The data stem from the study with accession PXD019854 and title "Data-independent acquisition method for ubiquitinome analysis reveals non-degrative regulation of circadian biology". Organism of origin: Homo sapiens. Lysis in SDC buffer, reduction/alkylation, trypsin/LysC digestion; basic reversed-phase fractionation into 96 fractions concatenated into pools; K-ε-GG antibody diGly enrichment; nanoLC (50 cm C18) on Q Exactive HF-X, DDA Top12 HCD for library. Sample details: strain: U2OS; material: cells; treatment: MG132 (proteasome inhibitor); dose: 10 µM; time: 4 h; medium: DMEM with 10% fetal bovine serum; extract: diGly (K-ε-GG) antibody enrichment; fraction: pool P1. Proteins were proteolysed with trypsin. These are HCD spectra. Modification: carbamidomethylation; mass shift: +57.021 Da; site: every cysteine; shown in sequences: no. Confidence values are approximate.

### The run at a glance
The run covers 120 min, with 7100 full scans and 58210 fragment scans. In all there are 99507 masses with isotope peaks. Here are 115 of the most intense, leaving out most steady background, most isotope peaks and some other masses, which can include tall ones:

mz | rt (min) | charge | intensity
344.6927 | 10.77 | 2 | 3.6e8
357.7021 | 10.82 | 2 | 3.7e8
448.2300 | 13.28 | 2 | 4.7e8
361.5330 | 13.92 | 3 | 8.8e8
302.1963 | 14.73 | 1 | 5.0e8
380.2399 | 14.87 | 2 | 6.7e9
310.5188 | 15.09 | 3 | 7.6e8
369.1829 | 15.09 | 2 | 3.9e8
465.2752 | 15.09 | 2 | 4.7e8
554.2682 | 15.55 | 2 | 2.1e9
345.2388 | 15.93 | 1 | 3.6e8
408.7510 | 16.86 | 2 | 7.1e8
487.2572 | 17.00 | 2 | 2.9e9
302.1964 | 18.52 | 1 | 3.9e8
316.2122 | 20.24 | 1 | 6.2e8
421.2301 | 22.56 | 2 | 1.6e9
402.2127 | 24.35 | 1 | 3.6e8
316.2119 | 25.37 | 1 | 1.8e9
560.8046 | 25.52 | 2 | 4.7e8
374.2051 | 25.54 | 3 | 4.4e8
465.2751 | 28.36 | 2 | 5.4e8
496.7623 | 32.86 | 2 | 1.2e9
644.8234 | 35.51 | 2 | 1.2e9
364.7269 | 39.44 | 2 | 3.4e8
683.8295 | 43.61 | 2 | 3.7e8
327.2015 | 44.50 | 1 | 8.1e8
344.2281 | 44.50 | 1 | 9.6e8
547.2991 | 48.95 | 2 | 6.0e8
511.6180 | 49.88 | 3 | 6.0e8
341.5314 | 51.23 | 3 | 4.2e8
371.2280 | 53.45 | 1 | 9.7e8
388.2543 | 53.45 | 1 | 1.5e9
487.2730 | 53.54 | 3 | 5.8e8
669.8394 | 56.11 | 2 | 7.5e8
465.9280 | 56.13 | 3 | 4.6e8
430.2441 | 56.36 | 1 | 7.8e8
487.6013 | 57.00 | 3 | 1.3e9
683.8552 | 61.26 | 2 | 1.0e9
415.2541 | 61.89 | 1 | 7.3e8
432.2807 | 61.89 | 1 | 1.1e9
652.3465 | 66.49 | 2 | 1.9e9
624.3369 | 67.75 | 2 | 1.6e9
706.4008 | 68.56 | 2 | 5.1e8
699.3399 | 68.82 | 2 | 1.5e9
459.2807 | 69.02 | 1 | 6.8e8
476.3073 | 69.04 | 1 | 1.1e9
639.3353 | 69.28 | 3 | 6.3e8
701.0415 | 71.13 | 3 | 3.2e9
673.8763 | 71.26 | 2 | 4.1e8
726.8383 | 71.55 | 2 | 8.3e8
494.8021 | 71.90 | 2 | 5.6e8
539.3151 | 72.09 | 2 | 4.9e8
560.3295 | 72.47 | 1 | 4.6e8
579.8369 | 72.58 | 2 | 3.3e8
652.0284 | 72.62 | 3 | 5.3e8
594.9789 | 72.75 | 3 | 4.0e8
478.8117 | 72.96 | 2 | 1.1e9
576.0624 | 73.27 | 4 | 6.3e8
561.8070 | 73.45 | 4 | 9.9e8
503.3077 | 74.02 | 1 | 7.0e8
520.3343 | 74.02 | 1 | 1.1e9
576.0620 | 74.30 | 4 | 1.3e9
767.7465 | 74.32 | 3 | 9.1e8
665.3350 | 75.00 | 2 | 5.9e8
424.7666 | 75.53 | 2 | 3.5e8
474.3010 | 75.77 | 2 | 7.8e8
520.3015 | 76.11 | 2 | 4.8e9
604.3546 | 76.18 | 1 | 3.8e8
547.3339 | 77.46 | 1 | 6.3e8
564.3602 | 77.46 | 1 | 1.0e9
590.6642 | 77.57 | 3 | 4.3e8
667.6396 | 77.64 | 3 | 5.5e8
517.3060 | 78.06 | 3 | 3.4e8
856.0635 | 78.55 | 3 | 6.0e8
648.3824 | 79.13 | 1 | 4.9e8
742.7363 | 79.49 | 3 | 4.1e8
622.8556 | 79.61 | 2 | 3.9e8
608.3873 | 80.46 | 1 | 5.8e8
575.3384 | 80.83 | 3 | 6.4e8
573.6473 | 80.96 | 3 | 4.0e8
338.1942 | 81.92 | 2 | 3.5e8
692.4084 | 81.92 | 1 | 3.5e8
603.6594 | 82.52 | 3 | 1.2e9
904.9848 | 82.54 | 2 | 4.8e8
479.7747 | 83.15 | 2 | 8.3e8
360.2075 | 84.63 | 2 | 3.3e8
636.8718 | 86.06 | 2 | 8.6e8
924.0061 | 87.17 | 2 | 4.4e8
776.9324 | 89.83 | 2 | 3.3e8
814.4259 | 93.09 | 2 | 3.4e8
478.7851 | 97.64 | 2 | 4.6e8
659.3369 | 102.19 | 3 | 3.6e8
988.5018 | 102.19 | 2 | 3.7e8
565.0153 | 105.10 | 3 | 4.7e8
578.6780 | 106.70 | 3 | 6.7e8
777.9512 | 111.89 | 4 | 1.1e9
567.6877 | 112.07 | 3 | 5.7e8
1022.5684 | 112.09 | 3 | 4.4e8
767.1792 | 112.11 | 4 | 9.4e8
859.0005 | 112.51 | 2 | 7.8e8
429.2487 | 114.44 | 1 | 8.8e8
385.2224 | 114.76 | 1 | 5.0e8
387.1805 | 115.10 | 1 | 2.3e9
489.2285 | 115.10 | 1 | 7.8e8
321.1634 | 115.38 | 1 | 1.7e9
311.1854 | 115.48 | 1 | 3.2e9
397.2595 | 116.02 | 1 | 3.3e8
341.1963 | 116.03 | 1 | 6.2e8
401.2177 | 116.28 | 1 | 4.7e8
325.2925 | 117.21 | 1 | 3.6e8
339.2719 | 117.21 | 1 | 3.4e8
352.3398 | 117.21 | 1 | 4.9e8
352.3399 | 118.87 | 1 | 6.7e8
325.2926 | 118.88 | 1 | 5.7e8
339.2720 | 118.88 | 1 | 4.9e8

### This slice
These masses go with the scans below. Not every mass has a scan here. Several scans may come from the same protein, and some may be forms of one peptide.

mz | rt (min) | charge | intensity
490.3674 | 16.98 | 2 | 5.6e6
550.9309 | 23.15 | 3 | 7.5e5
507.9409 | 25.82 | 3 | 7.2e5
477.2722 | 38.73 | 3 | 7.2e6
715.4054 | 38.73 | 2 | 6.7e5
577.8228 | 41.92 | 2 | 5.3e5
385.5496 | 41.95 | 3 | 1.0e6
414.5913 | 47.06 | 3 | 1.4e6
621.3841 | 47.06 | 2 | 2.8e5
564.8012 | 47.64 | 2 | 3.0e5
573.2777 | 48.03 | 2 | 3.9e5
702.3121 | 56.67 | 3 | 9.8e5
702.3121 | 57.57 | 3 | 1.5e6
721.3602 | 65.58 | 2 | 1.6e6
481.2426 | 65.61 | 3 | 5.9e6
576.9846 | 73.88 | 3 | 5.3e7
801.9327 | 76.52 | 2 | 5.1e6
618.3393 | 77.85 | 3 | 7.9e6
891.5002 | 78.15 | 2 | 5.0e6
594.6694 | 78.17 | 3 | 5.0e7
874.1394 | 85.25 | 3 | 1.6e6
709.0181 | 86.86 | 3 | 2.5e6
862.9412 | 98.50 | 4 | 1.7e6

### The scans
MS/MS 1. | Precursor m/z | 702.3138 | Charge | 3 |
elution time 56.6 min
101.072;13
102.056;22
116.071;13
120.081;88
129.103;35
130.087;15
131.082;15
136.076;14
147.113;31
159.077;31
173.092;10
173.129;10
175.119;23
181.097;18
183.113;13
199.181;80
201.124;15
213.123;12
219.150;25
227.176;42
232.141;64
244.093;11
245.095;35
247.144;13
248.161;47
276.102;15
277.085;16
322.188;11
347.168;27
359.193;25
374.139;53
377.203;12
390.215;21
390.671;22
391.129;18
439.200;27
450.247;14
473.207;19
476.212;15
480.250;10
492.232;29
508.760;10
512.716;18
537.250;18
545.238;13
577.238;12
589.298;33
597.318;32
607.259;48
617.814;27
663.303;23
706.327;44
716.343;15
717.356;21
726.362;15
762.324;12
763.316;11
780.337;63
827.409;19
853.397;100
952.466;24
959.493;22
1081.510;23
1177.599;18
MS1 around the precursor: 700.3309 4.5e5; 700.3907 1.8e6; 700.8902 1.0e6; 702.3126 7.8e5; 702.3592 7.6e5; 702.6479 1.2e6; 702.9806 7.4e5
Matched peaks: 147.113 is y1 +K | 248.161 is y2 +T | 377.203 is y3 +E | 492.232 is y4 +D | 607.259 is y5 +D | 706.327 is y6 +V | 853.397 is y7 +F | 952.466 is y8 +V | 1081.510 is y9 +E | 663.303 is y11²⁺ +PM[+15.9949] | 390.215 is b2 +K[+114.0429]F | 537.250 is b3 +M[+15.9949] | 780.337 is b5 +QD | 390.671 is b5²⁺ | 439.200 is b6²⁺ +P | 512.716 is b7²⁺ +M[+15.9949] | 577.238 is b8²⁺ +E | 129.103 is y1-H2O | 130.087 is y1-NH3 | 116.071 is y2-NH3²⁺ | 359.193 is y3-H2O | 716.343 is b5-CH4SO | 762.324 is b5-H2O | 763.316 is b5-NH3 | 219.150 is int. VF-CO | 244.093 is int. QD | 245.095 is int. PM[+15.9949] | 247.144 is int. VF | 276.102 is int. M[+15.9949]Q | 277.085 is int. M[+15.9949]E | 374.139 is int. PM[+15.9949]E | 391.129 is int. M[+15.9949]QD | 473.207 is int. PM[+15.9949]EV | 101.072 is Imm-Q | 102.056 is Imm-E | 120.081 is Imm-F
Putative IDs:
1. K[+114.0429]FM[+15.9949]QDPM[+15.9949]EVFVDDETK (confident, 99%)

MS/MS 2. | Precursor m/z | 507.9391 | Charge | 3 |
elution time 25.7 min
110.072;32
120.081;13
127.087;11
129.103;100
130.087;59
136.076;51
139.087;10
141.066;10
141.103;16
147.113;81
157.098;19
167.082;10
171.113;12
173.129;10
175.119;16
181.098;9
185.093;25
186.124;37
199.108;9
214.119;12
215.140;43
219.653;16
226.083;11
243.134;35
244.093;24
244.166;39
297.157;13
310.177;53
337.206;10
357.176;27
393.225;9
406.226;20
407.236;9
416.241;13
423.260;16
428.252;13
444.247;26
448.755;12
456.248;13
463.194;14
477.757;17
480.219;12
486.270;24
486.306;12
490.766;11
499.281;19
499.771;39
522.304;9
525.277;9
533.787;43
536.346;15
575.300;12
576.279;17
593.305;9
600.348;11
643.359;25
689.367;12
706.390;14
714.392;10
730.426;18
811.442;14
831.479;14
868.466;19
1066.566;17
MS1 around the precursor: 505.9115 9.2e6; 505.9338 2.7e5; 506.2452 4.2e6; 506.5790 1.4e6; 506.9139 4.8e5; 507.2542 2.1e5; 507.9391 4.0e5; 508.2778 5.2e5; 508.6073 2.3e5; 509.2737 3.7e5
Matched peaks: 147.113 is y1 +K | 244.166 is y2 +P | 486.306 is y3 +K[+114.0429] | 600.348 is y4 +N | 714.392 is y5 +N | 811.442 is y6 +P | 406.226 is y6²⁺ | 868.466 is y7 +G | 1066.566 is y9 +PT | 533.787 is y9²⁺ | 243.134 is b2 +IE | 357.176 is b3 +N | 456.248 is b4 +V | 129.103 is y1-H2O | 130.087 is y1-NH3 | 525.277 is y9-NH3²⁺ | 215.140 is a2 | 428.252 is a4
Putative IDs:
1. IENVPTGPNNK[+114.0429]PK (confident, 99%)

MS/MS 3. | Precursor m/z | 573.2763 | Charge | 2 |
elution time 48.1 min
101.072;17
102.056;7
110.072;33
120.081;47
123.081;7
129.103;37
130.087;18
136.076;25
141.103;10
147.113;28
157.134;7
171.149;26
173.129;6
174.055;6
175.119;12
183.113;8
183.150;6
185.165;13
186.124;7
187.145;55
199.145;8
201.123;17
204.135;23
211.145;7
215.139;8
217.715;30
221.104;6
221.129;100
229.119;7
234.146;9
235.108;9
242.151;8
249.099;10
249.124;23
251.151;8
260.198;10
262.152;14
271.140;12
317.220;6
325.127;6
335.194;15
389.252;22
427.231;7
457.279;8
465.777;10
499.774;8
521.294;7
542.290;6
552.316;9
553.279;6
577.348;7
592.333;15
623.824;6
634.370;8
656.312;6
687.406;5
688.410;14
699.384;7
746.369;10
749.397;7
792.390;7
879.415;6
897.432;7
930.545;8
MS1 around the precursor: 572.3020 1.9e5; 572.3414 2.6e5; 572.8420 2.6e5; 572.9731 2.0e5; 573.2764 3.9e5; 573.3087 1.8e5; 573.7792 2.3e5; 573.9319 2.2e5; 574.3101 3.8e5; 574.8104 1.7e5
Matched peaks: -
Putative IDs: none found

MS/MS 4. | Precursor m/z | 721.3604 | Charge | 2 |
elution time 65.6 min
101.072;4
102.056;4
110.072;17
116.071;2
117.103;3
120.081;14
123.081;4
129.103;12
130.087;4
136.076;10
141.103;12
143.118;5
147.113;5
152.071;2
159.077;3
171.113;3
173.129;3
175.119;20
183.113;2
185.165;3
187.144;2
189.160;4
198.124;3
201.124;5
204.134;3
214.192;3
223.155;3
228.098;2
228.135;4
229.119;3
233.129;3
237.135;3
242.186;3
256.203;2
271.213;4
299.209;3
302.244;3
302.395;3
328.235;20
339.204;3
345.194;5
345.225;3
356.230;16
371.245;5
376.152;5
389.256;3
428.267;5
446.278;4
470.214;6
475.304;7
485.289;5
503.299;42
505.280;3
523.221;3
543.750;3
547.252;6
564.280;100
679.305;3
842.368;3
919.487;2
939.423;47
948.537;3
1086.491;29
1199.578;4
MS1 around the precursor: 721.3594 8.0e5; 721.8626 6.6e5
Matched peaks: 175.119 is y1 +R | 564.280 is y4 +PYE | 679.305 is y5 +D | 842.368 is y6 +Y | 939.423 is y7 +P | 470.214 is y7²⁺ | 1086.491 is y8 +F | 543.750 is y8²⁺ | 1199.578 is y9 +L | 356.230 is b2 +K[+114.0429]L | 503.299 is b3 +F | 547.252 is y4-NH3 | 339.204 is b2-NH3 | 485.289 is b3-H2O | 328.235 is a2 | 475.304 is a3 | 376.152 is int. PYD | 523.221 is int. FPYD | 102.056 is Imm-E | 120.081 is Imm-F | 136.076 is Imm-Y
Putative IDs:
1. K[+114.0429]LFPYDPYER (confident, 99%)

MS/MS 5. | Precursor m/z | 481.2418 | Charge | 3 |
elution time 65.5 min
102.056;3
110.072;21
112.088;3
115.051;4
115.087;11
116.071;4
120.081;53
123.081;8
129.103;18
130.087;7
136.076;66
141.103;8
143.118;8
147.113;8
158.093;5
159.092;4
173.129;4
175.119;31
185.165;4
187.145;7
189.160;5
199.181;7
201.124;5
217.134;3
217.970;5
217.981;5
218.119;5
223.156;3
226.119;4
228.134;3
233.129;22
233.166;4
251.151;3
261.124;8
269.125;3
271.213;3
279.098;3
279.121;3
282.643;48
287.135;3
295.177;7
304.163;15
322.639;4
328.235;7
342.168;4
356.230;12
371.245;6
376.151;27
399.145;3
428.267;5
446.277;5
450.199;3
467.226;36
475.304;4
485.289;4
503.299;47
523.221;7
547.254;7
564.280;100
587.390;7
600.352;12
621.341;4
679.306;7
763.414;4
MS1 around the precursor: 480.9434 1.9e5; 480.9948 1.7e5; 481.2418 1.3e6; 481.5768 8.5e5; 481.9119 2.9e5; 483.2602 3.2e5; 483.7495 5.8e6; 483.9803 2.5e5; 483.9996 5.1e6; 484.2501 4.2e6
The same neutral mass as scan 4, in a different charge state and at about the same time. Recurring here: scan 4's b2, b3, y1, y4 and y5.
Matched peaks: 175.119 is y1 +R | 304.163 is y2 +E | 467.226 is y3 +Y | 564.280 is y4 +P | 282.643 is y4²⁺ | 679.306 is y5 +D | 356.230 is b2 +K[+114.0429]L | 503.299 is b3 +F | 600.352 is b4 +P | 763.414 is b5 +Y | 158.093 is y1-NH3 | 287.135 is y2-NH3 | 450.199 is y3-NH3 | 547.254 is y4-NH3 | 485.289 is b3-H2O | 328.235 is a2 | 475.304 is a3 | 233.129 is int. PY-CO | 261.124 is int. PY | 279.098 is int. YD | 376.151 is int. PYD | 523.221 is int. FPYD | 102.056 is Imm-E | 112.088 is Imm-R-NH3 | 120.081 is Imm-F | 136.076 is Imm-Y
Putative IDs:
1. K[+114.0429]LFPYDPYER (confident, 99%)

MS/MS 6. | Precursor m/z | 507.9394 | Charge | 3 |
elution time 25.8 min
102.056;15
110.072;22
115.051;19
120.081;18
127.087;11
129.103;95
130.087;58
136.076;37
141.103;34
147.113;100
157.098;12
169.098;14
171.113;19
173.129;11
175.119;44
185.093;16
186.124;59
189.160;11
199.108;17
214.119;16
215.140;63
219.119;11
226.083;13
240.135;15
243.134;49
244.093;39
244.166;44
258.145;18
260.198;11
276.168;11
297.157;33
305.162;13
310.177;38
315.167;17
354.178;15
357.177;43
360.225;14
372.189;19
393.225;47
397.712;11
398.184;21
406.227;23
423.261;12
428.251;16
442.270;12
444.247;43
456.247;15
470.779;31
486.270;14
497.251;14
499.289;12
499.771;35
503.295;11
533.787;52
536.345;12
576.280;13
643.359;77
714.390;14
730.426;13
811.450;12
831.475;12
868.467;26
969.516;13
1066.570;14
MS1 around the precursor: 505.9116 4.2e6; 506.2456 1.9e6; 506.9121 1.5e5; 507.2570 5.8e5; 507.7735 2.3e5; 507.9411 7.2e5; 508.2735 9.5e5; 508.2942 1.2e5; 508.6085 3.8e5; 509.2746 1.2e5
Same precursor as scan 2 and at about the same time. Recurring here: scan 2's y1, y2, y5, y6, y6²⁺, y7, y9 and y9²⁺.
Matched peaks: 147.113 is y1 +K | 244.166 is y2 +P | 714.390 is y5 +NNK[+114.0429] | 811.450 is y6 +P | 406.227 is y6²⁺ | 868.467 is y7 +G | 969.516 is y8 +T | 1066.570 is y9 +P | 533.787 is y9²⁺ | 243.134 is b2 +IE | 357.177 is b3 +N | 456.247 is b4 +V | 129.103 is y1-H2O | 130.087 is y1-NH3 | 397.712 is y6-NH3²⁺ | 215.140 is a2 | 428.251 is a4 | 102.056 is Imm-E
Putative IDs:
1. IENVPTGPNNK[+114.0429]PK (confident, 99%)

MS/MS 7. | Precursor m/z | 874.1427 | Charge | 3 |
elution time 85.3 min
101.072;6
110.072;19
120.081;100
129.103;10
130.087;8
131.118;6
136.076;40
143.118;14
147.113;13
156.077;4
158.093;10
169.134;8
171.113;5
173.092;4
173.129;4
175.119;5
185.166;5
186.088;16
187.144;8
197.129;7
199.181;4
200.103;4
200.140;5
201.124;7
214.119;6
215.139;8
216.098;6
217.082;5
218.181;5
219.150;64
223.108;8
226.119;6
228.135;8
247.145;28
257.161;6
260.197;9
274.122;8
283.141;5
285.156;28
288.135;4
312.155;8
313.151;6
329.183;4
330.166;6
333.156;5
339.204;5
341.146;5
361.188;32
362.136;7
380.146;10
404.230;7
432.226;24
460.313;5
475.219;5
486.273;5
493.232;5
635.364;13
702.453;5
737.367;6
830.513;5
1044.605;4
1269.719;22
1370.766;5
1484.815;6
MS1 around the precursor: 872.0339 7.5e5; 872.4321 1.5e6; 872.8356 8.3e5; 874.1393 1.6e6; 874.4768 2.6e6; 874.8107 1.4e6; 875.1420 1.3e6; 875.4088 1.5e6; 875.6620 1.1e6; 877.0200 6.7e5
Matched peaks: 147.113 is y1 +K | 260.197 is y2 +L | 460.313 is y4 +TV | 702.453 is y5 +K[+114.0429] | 830.513 is y6 +Q | 1044.605 is y8 +DV | 1269.719 is y10 +PQ | 635.364 is y10²⁺ | 1370.766 is y11 +T | 1484.815 is y12 +N | 247.145 is b2 +FV | 361.188 is b3 +N | 432.226 is b4 +A | 129.103 is y1-H2O | 130.087 is y1-NH3 | 219.150 is a2 | 404.230 is a4 | 143.118 is int. AV-CO | 158.093 is int. NA-CO | 171.113 is int. AV | 173.129 is int. TV-CO | 186.088 is int. NA | 187.144 is int. TL-CO | 197.129 is int. TL-H2O | 200.140 is int. LN-CO | 201.124 is int. TV | 214.119 is int. VN | 215.139 is int. TL | 216.098 is int. NT | 217.082 is int. DT | 226.119 is int. PQ | 228.135 is int. LN | 285.156 is int. VNA | 312.155 is int. DTL-H2O | 313.151 is int. NTP | 329.183 is int. LNT | 330.166 is int. DTL | 341.146 is int. PQD | 362.136 is int. YDT-H2O | 380.146 is int. YDT | 493.232 is int. YDTL | 101.072 is Imm-Q | 120.081 is Imm-F | 136.076 is Imm-Y
Putative IDs:
1. FVNAVYDTLLNTPQDVQK[+114.0429]TVLK (confident, 99%)

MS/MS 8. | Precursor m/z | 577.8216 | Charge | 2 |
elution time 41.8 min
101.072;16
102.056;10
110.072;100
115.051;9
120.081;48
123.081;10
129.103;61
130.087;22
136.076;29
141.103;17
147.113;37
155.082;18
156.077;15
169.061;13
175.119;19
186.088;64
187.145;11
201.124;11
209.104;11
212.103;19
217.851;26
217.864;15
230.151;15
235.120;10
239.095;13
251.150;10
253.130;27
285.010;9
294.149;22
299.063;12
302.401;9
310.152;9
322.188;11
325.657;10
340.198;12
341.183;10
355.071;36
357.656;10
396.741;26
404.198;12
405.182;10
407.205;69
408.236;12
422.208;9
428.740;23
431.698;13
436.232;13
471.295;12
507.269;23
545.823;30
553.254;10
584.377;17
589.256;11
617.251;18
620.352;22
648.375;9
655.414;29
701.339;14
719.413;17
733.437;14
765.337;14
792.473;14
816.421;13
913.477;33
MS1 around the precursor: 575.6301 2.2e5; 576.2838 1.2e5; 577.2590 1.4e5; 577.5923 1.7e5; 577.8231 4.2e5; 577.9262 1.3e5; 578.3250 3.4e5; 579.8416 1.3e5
Matched peaks: 147.113 is y1 +K | 294.149 is y2 +M[+15.9949] | 422.208 is y3 +Q | 648.375 is y5 +LI | 719.413 is y6 +A | 428.740 is y7²⁺ +H | 186.088 is b2 +AN | 436.232 is b4 +LH | 507.269 is b5 +A | 620.352 is b6 +L | 733.437 is b7 +I | 129.103 is y1-H2O | 130.087 is y1-NH3 | 230.151 is y2-CH4SO | 404.198 is y3-H2O | 405.182 is y3-NH3 | 471.295 is y4-CH4SO | 584.377 is y5-CH4SO | 655.414 is y6-CH4SO | 792.473 is y7-CH4SO | 396.741 is y7-CH4SO²⁺ | 169.061 is b2-NH3 | 408.236 is a4 | 545.823 is p-CH4SO²⁺ | 322.188 is int. LHA | 101.072 is Imm-Q | 110.072 is Imm-H
Putative IDs:
1. ANLHALIQM[+15.9949]K (fairly confident, 90%)

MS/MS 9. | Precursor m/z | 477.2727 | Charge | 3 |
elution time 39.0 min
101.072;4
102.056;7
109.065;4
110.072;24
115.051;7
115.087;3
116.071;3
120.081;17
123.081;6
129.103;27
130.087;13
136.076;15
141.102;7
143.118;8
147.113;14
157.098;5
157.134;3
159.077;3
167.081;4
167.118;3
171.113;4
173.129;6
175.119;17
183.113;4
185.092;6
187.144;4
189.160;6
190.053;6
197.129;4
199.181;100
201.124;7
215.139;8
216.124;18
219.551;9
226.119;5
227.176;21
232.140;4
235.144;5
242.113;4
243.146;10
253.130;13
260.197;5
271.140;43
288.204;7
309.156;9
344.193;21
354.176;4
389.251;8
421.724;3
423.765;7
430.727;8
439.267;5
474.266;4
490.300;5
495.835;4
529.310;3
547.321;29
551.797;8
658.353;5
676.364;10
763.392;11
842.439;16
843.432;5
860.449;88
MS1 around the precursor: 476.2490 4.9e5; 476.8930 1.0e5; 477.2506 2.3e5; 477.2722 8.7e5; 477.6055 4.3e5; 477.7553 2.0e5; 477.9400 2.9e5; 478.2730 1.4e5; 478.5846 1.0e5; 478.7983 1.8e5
Matched peaks: 175.119 is y1 +R | 288.204 is y2 +L | 389.251 is y3 +T | 490.300 is y4 +T | 547.321 is y5 +G | 676.364 is y6 +E | 763.392 is y7 +S | 860.449 is y8 +P | 430.727 is y8²⁺ | 551.797 is y9²⁺ +K[+114.0429] | 227.176 is b2 +LI | 529.310 is y5-H2O | 658.353 is y6-H2O | 842.439 is y8-H2O | 421.724 is y8-H2O²⁺ | 199.181 is a2 | 157.098 is int. PS-CO | 159.077 is int. GT | 167.081 is int. PS-H2O | 185.092 is int. PS | 187.144 is int. IT-CO | 197.129 is int. IT-H2O | 215.139 is int. IT | 344.193 is int. TK[+114.0429] | 102.056 is Imm-E
Putative IDs:
1. LITK[+114.0429]PSEGTTLR (confident, 99%)

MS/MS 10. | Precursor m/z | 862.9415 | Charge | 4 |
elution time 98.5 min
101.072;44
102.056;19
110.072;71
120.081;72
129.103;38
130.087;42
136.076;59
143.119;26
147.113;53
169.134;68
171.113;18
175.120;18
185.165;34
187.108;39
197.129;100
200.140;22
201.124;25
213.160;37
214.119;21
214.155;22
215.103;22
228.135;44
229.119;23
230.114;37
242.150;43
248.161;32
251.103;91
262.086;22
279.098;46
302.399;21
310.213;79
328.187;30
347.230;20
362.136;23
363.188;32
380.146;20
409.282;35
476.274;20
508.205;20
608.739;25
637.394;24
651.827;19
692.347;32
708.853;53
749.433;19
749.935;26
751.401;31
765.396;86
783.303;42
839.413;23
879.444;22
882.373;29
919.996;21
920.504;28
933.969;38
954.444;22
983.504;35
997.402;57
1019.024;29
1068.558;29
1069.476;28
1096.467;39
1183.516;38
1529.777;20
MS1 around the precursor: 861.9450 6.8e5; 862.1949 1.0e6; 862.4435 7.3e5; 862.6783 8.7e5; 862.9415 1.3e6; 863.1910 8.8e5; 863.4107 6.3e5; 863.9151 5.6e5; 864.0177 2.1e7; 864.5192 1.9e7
Matched peaks: 147.113 is y1 +K | 248.161 is y2 +T | 347.230 is y3 +V | 476.274 is y4 +E | 692.347 is y6 +SE | 839.413 is y7 +F | 954.444 is y8 +D | 1069.476 is y9 +D | 1183.516 is y10 +N | 651.827 is b10²⁺ | 708.853 is b11²⁺ +N | 1529.777 is b12 +I | 765.396 is b12²⁺ | 919.996 is b15²⁺ +PVL | 129.103 is y1-H2O | 130.087 is y1-NH3 | 214.119 is b3-H2O²⁺ | 310.213 is int. IPV | 328.187 is int. VLD | 409.282 is int. PVLV | 637.394 is int. PVLVLD | 102.056 is Imm-E | 110.072 is Imm-H | 120.081 is Imm-F | 920.504 is b15²⁺ isotope
Putative IDs:
1. TTK[+114.0429]LHFEALM[+15.9949]NIPVLVLDVNDDFSEEVTK with an M+1 precursor (fairly confident, 90%)

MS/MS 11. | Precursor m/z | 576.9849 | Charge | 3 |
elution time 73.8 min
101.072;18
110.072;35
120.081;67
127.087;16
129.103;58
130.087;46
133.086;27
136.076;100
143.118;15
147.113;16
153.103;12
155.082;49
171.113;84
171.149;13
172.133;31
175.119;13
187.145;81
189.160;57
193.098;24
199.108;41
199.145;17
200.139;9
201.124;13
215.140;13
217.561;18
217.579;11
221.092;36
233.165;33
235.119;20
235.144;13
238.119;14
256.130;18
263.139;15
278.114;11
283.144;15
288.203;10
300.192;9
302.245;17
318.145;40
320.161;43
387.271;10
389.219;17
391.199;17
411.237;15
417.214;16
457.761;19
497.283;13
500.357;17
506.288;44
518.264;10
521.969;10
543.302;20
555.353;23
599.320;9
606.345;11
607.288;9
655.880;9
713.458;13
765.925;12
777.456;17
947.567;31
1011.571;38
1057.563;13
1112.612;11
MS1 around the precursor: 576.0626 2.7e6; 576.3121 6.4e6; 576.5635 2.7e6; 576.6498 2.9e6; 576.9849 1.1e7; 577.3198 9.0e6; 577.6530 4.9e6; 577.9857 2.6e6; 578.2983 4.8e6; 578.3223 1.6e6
Matched peaks: 147.113 is y1 +K | 555.353 is y5 | 1057.563 is y9 | 129.103 is y1-H2O | 130.087 is y1-NH3 | 411.237 is b4-H2O | 233.165 is a2 | 120.081 is Imm-F
Putative IDs:
1. LFPAK[+114.0429]PEEFPPITK with an M+1 precursor (tentative, 45%)

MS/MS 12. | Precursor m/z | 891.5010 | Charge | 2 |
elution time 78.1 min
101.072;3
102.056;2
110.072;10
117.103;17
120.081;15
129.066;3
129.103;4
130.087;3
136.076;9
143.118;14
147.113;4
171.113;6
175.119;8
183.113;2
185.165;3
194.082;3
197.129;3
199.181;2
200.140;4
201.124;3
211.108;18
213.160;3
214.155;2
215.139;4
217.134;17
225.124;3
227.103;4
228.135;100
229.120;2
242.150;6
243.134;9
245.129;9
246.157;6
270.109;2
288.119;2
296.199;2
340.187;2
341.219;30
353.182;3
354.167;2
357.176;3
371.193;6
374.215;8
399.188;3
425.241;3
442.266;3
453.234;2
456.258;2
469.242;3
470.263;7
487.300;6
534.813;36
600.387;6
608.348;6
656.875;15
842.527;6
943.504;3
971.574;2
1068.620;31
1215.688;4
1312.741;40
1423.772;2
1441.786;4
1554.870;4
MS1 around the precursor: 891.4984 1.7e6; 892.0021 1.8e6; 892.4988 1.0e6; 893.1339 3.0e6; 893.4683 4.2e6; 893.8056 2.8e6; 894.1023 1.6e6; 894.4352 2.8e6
Matched peaks: 175.119 is y1 +R | 246.157 is y2 +A | 374.215 is y3 +Q | 487.300 is y4 +L | 600.387 is y5 +L | 842.527 is y6 +K[+114.0429] | 971.574 is y7 +E | 1068.620 is y8 +P | 534.813 is y8²⁺ | 1215.688 is y9 +F | 608.348 is y9²⁺ | 1312.741 is y10 +P | 656.875 is y10²⁺ | 1441.786 is y11 +E | 1554.870 is y12 +L | 228.135 is b2 +VQ | 341.219 is b3 +L | 470.263 is b4 +E | 1423.772 is y11-H2O | 211.108 is b2-NH3 | 453.234 is b4-NH3 | 200.140 is a2 | 442.266 is a4 | 214.155 is int. QL-CO | 215.139 is int. LE-CO | 217.134 is int. PF-CO | 225.124 is int. LE-H2O | 227.103 is int. EP | 242.150 is int. QL | 243.134 is int. LE | 245.129 is int. PF | 340.187 is int. LEP | 353.182 is int. QLE-H2O | 371.193 is int. QLE | 469.242 is int. PEK[+114.0429] | 101.072 is Imm-Q | 102.056 is Imm-E | 120.081 is Imm-F
Putative IDs:
1. VQLEPFPEK[+114.0429]LLQAR (confident, 99%)

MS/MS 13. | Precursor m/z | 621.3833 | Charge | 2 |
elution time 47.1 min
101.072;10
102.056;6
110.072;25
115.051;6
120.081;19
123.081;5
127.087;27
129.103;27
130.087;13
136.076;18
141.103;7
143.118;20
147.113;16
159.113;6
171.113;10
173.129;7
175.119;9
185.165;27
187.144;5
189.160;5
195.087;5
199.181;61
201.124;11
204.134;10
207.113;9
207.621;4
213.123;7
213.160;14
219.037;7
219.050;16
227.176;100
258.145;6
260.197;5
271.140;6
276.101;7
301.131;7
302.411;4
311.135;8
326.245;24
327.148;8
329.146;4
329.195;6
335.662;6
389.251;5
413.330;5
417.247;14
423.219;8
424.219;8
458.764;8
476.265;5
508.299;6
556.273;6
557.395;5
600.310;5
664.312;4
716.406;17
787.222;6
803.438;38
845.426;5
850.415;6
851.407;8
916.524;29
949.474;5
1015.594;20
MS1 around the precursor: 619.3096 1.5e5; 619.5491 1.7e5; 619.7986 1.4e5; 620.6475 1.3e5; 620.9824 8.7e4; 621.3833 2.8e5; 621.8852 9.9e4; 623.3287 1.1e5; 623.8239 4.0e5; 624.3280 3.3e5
Matched peaks: 147.113 is y1 +K | 204.134 is y2 +G | 417.247 is y5 +GGV | 716.406 is y7 +GK[+114.0429] | 803.438 is y8 +S | 916.524 is y9 +L | 458.764 is y9²⁺ | 1015.594 is y10 +V | 508.299 is y10²⁺ | 227.176 is b2 +IL | 326.245 is b3 +V | 129.103 is y1-H2O | 130.087 is y1-NH3 | 199.181 is a2 | 115.051 is int. GG | 173.129 is int. LS-CO | 185.165 is int. LV-CO | 201.124 is int. LS | 213.160 is int. LV | 258.145 is int. LSG | 271.140 is int. GGVG
Putative IDs:
1. ILVLSGK[+114.0429]GGVGK (confident, 99%)

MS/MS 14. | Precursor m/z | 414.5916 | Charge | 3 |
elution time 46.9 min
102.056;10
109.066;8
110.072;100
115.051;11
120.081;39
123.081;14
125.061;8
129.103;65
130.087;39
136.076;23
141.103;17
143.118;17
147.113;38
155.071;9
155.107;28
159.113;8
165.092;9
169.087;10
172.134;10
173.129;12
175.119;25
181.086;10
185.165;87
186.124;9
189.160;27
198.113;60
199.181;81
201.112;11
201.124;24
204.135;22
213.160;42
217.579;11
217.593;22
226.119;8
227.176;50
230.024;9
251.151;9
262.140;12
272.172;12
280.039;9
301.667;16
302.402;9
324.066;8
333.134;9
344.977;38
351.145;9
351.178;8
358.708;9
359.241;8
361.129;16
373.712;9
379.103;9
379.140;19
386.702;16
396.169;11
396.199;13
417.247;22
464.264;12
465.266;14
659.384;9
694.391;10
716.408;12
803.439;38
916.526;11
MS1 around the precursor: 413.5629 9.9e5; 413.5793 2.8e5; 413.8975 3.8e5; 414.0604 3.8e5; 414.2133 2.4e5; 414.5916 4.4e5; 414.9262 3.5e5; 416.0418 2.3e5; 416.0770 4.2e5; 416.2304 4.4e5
The same neutral mass as scan 13, at another charge and at about the same time. Recurring here: that scan's b2, y1, y2, y5, y7, y8 and y9.
Matched peaks: 147.113 is y1 +K | 204.135 is y2 +G | 417.247 is y5 +GGV | 659.384 is y6 +K[+114.0429] | 716.408 is y7 +G | 358.708 is y7²⁺ | 803.439 is y8 +S | 916.526 is y9 +L | 227.176 is b2 +IL | 129.103 is y1-H2O | 130.087 is y1-NH3 | 186.124 is y2-H2O | 199.181 is a2
Putative IDs:
1. ILVLSGK[+114.0429]GGVGK (confident, 99%)

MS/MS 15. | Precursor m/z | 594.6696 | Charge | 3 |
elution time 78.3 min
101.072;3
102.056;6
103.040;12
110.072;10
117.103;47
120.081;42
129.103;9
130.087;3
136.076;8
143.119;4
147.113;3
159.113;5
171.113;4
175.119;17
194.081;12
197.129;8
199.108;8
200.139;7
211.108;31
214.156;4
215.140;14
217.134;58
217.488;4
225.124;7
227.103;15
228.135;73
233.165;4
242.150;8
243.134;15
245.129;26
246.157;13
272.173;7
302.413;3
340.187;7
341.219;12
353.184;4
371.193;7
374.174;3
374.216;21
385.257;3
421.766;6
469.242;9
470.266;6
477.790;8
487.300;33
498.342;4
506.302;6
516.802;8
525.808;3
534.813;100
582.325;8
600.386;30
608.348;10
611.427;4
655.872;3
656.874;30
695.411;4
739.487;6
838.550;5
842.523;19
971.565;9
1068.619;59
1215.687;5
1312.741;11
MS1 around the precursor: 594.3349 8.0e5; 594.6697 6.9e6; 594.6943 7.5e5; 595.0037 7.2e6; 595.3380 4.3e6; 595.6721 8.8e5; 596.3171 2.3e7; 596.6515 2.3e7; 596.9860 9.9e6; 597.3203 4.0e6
The same neutral mass as scan 12, at another charge and at about the same time. Shared peaks include that scan's y6, y7, y8, y8²⁺, y9, y9²⁺, y10 and y10²⁺.
Matched peaks: 175.119 is y1 +R | 246.157 is y2 +A | 374.216 is y3 +Q | 487.300 is y4 +L | 600.386 is y5 +L | 842.523 is y6 +K[+114.0429] | 421.766 is y6²⁺ | 971.565 is y7 +E | 1068.619 is y8 +P | 534.813 is y8²⁺ | 1215.687 is y9 +F | 608.348 is y9²⁺ | 1312.741 is y10 +P | 656.874 is y10²⁺ | 228.135 is b2 +VQ | 341.219 is b3 +L | 470.266 is b4 +E | 525.808 is y8-H2O²⁺ | 211.108 is b2-NH3 | 200.139 is a2 | 199.108 is int. EP-CO | 214.156 is int. QL-CO | 215.140 is int. LE-CO | 217.134 is int. PF-CO | 225.124 is int. LE-H2O | 227.103 is int. EP | 242.150 is int. QL | 243.134 is int. LE | 245.129 is int. PF | 340.187 is int. LEP | 353.184 is int. QLE-H2O | 371.193 is int. QLE | 374.174 is int. EPF | 469.242 is int. PEK[+114.0429] | 582.325 is int. PEK[+114.0429]L | 695.411 is int. PEK[+114.0429]LL | 101.072 is Imm-Q | 102.056 is Imm-E | 120.081 is Imm-F
Putative IDs:
1. VQLEPFPEK[+114.0429]LLQAR (confident, 99%)

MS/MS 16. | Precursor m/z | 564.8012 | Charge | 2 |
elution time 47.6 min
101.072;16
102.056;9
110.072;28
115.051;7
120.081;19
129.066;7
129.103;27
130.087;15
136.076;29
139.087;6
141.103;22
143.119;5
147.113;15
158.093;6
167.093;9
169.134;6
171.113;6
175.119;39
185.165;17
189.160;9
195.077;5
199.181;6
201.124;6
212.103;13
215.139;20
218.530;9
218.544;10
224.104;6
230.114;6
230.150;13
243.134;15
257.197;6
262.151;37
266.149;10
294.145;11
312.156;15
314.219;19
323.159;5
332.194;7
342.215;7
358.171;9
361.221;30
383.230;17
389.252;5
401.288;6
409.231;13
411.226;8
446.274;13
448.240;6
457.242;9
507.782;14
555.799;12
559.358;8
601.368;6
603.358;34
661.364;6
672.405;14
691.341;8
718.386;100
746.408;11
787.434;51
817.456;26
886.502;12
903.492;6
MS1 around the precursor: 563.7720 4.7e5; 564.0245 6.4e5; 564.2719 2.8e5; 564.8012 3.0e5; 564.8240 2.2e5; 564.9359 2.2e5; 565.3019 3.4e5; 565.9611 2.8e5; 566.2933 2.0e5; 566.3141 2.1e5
Matched peaks: 175.119 is y1 +R | 262.151 is y2 +S | 361.221 is y3 +V | 603.358 is y4 +K[+114.0429] | 718.386 is y5 +D | 817.456 is y6 +V | 409.231 is y6²⁺ | 312.156 is b3 +[-17.0265]-QSL | 411.226 is b4 +V | 158.093 is y1-NH3 | 294.145 is b3-H2O | 383.230 is a4 | 555.799 is p-H2O²⁺ | 457.242 is int. VDK[+114.0429] | 101.072 is Imm-Q
Putative IDs:
1. [-17.0265]-QSLVDK[+114.0429]VSR (fairly confident, 90%)

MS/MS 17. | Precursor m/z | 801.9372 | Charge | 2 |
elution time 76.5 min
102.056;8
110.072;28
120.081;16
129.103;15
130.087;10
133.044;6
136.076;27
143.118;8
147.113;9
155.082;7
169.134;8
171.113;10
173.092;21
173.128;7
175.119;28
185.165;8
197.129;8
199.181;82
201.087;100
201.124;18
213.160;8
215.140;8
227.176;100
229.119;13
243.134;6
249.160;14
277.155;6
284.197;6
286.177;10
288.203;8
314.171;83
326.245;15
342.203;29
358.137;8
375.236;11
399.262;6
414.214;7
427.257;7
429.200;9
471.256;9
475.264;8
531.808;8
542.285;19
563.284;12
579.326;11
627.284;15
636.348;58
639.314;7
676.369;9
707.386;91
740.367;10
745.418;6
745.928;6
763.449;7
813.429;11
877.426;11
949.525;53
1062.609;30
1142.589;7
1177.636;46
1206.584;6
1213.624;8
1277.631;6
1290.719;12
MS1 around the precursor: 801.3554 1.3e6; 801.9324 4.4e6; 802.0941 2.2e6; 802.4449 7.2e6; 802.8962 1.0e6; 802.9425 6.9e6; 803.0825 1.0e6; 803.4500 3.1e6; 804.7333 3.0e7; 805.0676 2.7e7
Matched peaks: 147.113 is y1 +K | 627.284 is y5 | 740.367 is y6 +L | 877.426 is y7 +H | 1206.584 is y10 +TDI | 1277.631 is y11 +A | 639.314 is y11²⁺ | 227.176 is b2 +IL | 326.245 is b3 +V | 129.103 is y1-H2O | 130.087 is y1-NH3 | 563.284 is y5-CH4SO | 676.369 is y6-CH4SO | 813.429 is y7-CH4SO | 1142.589 is y10-CH4SO | 1213.624 is y11-CH4SO | 199.181 is a2 | 284.197 is int. LVA | 102.056 is Imm-E | 110.072 is Imm-H | 120.081 is Imm-F
Putative IDs:
1. ILVATDIHLGFM[+15.9949]EK (fairly confident, 90%)

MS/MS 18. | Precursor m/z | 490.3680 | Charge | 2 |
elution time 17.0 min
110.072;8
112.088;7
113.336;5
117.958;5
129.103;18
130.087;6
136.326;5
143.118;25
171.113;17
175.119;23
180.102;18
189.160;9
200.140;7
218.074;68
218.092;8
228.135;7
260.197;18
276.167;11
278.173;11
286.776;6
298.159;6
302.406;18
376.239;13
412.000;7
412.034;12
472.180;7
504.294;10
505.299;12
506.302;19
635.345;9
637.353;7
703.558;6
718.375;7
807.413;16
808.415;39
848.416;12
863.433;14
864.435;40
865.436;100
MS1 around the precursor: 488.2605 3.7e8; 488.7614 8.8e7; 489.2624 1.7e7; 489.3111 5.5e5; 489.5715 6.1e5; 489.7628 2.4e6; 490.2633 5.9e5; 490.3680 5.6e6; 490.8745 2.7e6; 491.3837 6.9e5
Matched peaks: -
Putative IDs: not identified

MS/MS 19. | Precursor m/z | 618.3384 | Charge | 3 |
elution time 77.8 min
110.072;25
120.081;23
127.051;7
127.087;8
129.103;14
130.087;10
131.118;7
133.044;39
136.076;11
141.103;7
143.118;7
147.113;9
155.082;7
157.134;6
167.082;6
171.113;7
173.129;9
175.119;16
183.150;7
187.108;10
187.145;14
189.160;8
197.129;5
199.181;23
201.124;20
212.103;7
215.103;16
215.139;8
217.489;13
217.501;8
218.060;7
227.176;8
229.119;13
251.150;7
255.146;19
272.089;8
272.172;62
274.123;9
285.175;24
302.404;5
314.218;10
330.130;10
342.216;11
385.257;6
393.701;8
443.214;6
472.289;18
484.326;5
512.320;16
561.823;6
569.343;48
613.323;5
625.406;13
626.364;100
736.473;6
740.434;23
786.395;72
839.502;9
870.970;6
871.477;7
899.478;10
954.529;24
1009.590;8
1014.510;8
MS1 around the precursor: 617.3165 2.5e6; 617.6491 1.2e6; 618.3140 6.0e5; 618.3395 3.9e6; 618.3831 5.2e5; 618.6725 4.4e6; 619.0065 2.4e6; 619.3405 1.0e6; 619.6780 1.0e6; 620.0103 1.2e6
Matched peaks: 175.119 is y1 +R | 272.172 is y2 +P | 385.257 is y3 +I | 472.289 is y4 +S | 569.343 is y5 +P | 285.175 is y5²⁺ | 626.364 is y6 +G | 786.395 is y7 +C | 393.701 is y7²⁺ | 899.478 is y8 +L | 1014.510 is y9 +D | 342.216 is b2 +K[+114.0429]V | 512.320 is b4 +GI | 625.406 is b5 +L | 740.434 is b6 +D | 839.502 is b7 +V | 954.529 is b8 +D | 255.146 is y2-NH3 | 314.218 is a2 | 484.326 is a4 | 127.087 is int. GP-CO | 143.118 is int. GI-CO | 155.082 is int. GP | 171.113 is int. GI | 173.129 is int. SI-CO | 187.108 is int. DV-CO | 199.181 is int. IL-CO | 201.124 is int. SI | 215.103 is int. DV | 218.060 is int. CG | 227.176 is int. IL | 229.119 is int. LD | 274.123 is int. LC | 330.130 is int. DVD | 443.214 is int. LDVD | 133.044 is Imm-C(cam)
Putative IDs:
1. K[+114.0429]VGILDVDLCGPSIPR (confident, 99%)

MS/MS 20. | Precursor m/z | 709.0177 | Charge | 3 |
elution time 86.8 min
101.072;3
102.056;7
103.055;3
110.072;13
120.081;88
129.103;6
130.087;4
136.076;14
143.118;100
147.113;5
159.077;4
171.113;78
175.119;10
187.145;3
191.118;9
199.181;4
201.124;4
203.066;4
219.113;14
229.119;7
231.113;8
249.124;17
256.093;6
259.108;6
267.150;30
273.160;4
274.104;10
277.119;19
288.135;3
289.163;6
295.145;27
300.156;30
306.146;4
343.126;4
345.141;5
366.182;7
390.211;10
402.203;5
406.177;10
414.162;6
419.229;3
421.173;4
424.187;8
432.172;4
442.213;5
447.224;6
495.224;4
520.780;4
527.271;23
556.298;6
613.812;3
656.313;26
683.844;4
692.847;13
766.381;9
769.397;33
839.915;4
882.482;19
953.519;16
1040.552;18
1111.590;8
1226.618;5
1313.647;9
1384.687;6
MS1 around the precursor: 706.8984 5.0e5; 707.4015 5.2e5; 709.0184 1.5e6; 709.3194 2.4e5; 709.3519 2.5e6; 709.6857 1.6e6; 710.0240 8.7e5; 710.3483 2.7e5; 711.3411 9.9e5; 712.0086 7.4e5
Matched peaks: 175.119 is y1 +R | 289.163 is y2 +N | 390.211 is y3 +T | 527.271 is y4 +H | 656.313 is y5 +E | 769.397 is y6 +I | 882.482 is y7 +I | 953.519 is y8 +A | 1040.552 is y9 +S | 520.780 is y9²⁺ | 1111.590 is y10 +A | 556.298 is y10²⁺ | 1226.618 is y11 +D | 613.812 is y11²⁺ | 1313.647 is y12 +S | 1384.687 is y13 +A | 692.847 is y13²⁺ | 766.381 is y14²⁺ +F | 839.915 is y15²⁺ +F | 171.113 is b2 +AV | 300.156 is b3 +E | 447.224 is b4 +F | 683.844 is y13-H2O²⁺ | 143.118 is a2 | 419.229 is a4 | 159.077 is int. AS | 191.118 is int. FA-CO | 201.124 is int. VE-CO | 203.066 is int. SD | 219.113 is int. FA | 229.119 is int. VE | 249.124 is int. EF-CO | 256.093 is int. ASD-H2O | 259.108 is int. EF-H2O | 267.150 is int. FF-CO | 274.104 is int. ASD | 277.119 is int. EF | 288.135 is int. FAS-H2O | 295.145 is int. FF | 306.146 is int. FAS | 345.141 is int. ASDA | 366.182 is int. FFA | 406.177 is int. EFF-H2O | 421.173 is int. FASD | 424.187 is int. EFF | 442.213 is int. FFF | 102.056 is Imm-E | 110.072 is Imm-H | 120.081 is Imm-F
Putative IDs:
1. AVEFFFASDASAIIEHTNR (confident, 99%)

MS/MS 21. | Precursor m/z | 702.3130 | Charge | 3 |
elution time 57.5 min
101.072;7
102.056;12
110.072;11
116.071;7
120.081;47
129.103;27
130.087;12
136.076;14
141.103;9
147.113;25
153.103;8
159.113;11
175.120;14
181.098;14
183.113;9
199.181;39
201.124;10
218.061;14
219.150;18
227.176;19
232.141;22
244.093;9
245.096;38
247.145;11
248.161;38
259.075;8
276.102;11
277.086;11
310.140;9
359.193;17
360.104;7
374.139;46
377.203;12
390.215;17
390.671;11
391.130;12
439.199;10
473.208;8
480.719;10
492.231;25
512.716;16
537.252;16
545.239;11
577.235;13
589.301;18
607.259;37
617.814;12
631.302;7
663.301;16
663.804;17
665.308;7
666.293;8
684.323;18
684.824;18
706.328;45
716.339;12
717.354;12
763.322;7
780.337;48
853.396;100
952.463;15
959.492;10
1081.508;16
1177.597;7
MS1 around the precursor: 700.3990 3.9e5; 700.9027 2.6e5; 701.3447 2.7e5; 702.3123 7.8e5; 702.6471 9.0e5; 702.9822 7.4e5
Same precursor as scan 1. Recurring here: scan 1's y3, y4, y5, y6, y7, y8, y9 and y11²⁺.
Matched peaks: 147.113 is y1 +K | 248.161 is y2 +T | 377.203 is y3 +E | 492.231 is y4 +D | 607.259 is y5 +D | 706.328 is y6 +V | 853.396 is y7 +F | 952.463 is y8 +V | 1081.508 is y9 +E | 663.301 is y11²⁺ +PM[+15.9949] | 390.215 is b2 +K[+114.0429]F | 537.252 is b3 +M[+15.9949] | 665.308 is b4 +Q | 780.337 is b5 +D | 390.671 is b5²⁺ | 439.199 is b6²⁺ +P | 512.716 is b7²⁺ +M[+15.9949] | 577.235 is b8²⁺ +E | 129.103 is y1-H2O | 130.087 is y1-NH3 | 116.071 is y2-NH3²⁺ | 359.193 is y3-H2O | 631.302 is y11-CH4SO²⁺ | 716.339 is b5-CH4SO | 219.150 is int. VF-CO | 244.093 is int. QD | 245.096 is int. PM[+15.9949] | 247.145 is int. VF | 259.075 is int. M[+15.9949]E-H2O | 276.102 is int. M[+15.9949]Q | 277.086 is int. M[+15.9949]E | 360.104 is int. DDE | 374.139 is int. PM[+15.9949]E | 391.130 is int. M[+15.9949]QD | 473.208 is int. PM[+15.9949]EV | 101.072 is Imm-Q | 102.056 is Imm-E | 120.081 is Imm-F | 663.804 is y11²⁺ isotope
Putative IDs:
1. K[+114.0429]FM[+15.9949]QDPM[+15.9949]EVFVDDETK (confident, 99%)

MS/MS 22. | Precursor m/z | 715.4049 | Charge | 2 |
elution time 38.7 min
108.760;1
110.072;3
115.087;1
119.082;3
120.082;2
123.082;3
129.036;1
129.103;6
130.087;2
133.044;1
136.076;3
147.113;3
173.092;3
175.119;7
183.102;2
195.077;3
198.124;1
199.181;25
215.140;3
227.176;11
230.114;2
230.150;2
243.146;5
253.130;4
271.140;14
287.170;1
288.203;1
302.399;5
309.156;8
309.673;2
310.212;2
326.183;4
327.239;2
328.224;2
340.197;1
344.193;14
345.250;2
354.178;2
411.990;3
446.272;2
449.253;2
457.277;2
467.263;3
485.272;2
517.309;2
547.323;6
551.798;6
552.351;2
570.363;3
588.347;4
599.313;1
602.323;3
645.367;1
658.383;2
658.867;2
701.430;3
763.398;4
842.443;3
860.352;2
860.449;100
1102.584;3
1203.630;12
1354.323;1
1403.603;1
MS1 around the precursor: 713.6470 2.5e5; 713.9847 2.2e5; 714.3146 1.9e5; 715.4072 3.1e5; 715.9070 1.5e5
The same neutral mass as scan 9, in a different charge state and at about the same time. Recurring here: that scan's b2, y1, y2, y5, y7, y8 and y9²⁺.
Matched peaks: 175.119 is y1 +R | 288.203 is y2 +L | 547.323 is y5 +GTT | 763.398 is y7 +SE | 860.449 is y8 +P | 1102.584 is y9 +K[+114.0429] | 551.798 is y9²⁺ | 1203.630 is y10 +T | 602.323 is y10²⁺ | 658.867 is y11²⁺ +I | 227.176 is b2 +LI | 328.224 is b3 +T | 570.363 is b4 +K[+114.0429] | 842.443 is y8-H2O | 310.212 is b3-H2O | 552.351 is b4-H2O | 199.181 is a2 | 215.140 is int. IT | 326.183 is int. TK[+114.0429]-H2O | 340.197 is int. K[+114.0429]P | 344.193 is int. TK[+114.0429] | 457.277 is int. ITK[+114.0429]
Putative IDs:
1. LITK[+114.0429]PSEGTTLR (confident, 99%)

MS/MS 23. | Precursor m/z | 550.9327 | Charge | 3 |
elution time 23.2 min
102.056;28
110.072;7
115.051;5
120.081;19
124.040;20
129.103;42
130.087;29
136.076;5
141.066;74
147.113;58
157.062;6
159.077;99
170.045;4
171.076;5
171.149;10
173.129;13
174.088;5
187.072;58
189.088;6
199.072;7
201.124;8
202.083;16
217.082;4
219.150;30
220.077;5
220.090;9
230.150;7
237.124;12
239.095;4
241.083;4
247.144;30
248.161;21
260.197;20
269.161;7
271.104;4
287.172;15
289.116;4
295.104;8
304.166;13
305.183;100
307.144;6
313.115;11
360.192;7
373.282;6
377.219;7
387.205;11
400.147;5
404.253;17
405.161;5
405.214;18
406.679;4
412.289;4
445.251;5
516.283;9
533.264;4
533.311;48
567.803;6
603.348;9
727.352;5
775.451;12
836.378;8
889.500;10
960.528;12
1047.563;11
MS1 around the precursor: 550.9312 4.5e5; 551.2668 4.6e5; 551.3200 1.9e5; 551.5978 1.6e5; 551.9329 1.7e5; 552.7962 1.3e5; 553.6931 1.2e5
Matched peaks: 147.113 is y1 +K | 260.197 is y2 +L | 373.282 is y3 +L | 533.311 is y4 +C | 775.451 is y5 +K[+114.0429] | 889.500 is y6 +N | 445.251 is y6²⁺ | 960.528 is y7 +A | 1047.563 is y8 +S | 567.803 is y9²⁺ +S | 187.072 is b2 +GE | 129.103 is y1-H2O | 130.087 is y1-NH3 | 516.283 is y4-NH3 | 159.077 is a2 | 271.104 is int. SNS-H2O | 289.116 is int. SNS | 387.205 is int. CLL | 102.056 is Imm-E
Putative IDs:
1. GEESNSSANK[+114.0429]CLLK (confident, 99%)

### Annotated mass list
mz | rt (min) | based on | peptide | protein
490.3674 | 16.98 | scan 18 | unknown | -
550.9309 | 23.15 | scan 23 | GEESNSSANK[+114.0429]CLLK | NAPA (or a close relative)
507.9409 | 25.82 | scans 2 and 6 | IENVPTGPNNK[+114.0429]PK | PPIH
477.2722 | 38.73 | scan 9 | LITK[+114.0429]PSEGTTLR | MRE11
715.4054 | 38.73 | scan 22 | LITK[+114.0429]PSEGTTLR | MRE11
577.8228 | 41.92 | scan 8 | ANLHALIQM[+15.9949]K | -
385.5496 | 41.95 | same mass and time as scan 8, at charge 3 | ANLHALIQM[+15.9949]K | -
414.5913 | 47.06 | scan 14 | ILVLSGK[+114.0429]GGVGK | NUBP2 (or a close relative)
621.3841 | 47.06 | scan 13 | ILVLSGK[+114.0429]GGVGK | NUBP2 (or a close relative)
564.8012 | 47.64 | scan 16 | [-17.0265]-QSLVDK[+114.0429]VSR | HECTD2
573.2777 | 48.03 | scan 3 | unknown | -
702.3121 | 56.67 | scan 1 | K[+114.0429]FM[+15.9949]QDPM[+15.9949]EVFVDDETK | DDX39A
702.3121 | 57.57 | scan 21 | K[+114.0429]FM[+15.9949]QDPM[+15.9949]EVFVDDETK | DDX39A
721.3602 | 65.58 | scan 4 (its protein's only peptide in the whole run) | K[+114.0429]LFPYDPYER | GSTO2 (rests on one peptide)
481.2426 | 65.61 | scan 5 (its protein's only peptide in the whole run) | K[+114.0429]LFPYDPYER | GSTO2 (rests on one peptide)
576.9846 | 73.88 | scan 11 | LFPAK[+114.0429]PEEFPPITK with an M+1 precursor (only a guess) | HECTD2, if the peptide is right
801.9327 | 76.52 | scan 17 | ILVATDIHLGFM[+15.9949]EK | MRE11
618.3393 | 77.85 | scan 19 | K[+114.0429]VGILDVDLCGPSIPR | NUBP2
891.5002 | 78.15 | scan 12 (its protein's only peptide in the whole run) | VQLEPFPEK[+114.0429]LLQAR | DGUOK (rests on one peptide)
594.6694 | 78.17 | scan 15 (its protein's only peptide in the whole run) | VQLEPFPEK[+114.0429]LLQAR | DGUOK (rests on one peptide)
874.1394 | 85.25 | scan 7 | FVNAVYDTLLNTPQDVQK[+114.0429]TVLK | HECTD2
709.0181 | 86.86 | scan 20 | AVEFFFASDASAIIEHTNR | GFPT2
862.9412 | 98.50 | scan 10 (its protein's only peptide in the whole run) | TTK[+114.0429]LHFEALM[+15.9949]NIPVLVLDVNDDFSEEVTK with an M+1 precursor | DGUOK (rests on one peptide)

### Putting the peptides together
- Scans 7 and 16: 2 peptides of Probable E3 ubiquitin-protein ligase HECTD2 (HECTD2, Q5U5R9). These scans cover residues 189-210 and 398-406 of its 776 residues. Scan 11 may belong here too.
- Scans 9, 17 and 22: 2 peptides of Double-strand break repair protein MRE11 (MRE11, P49959). These scans cover residues 15-28 and 417-428 of its 708 residues.
- Scans 10, 12 and 15: 2 peptides of Deoxyguanosine kinase, mitochondrial (DGUOK, Q16854). These scans cover residues 121-134 and 234-262 of its 277 residues.
- Scans 13, 14 and 19: 2 peptides of Cytosolic Fe-S cluster assembly factor NUBP2 (NUBP2, Q9Y5Y2). These scans cover residues 17-28 and 45-60 of its 271 residues. 1 of the peptides could also come from a close relative.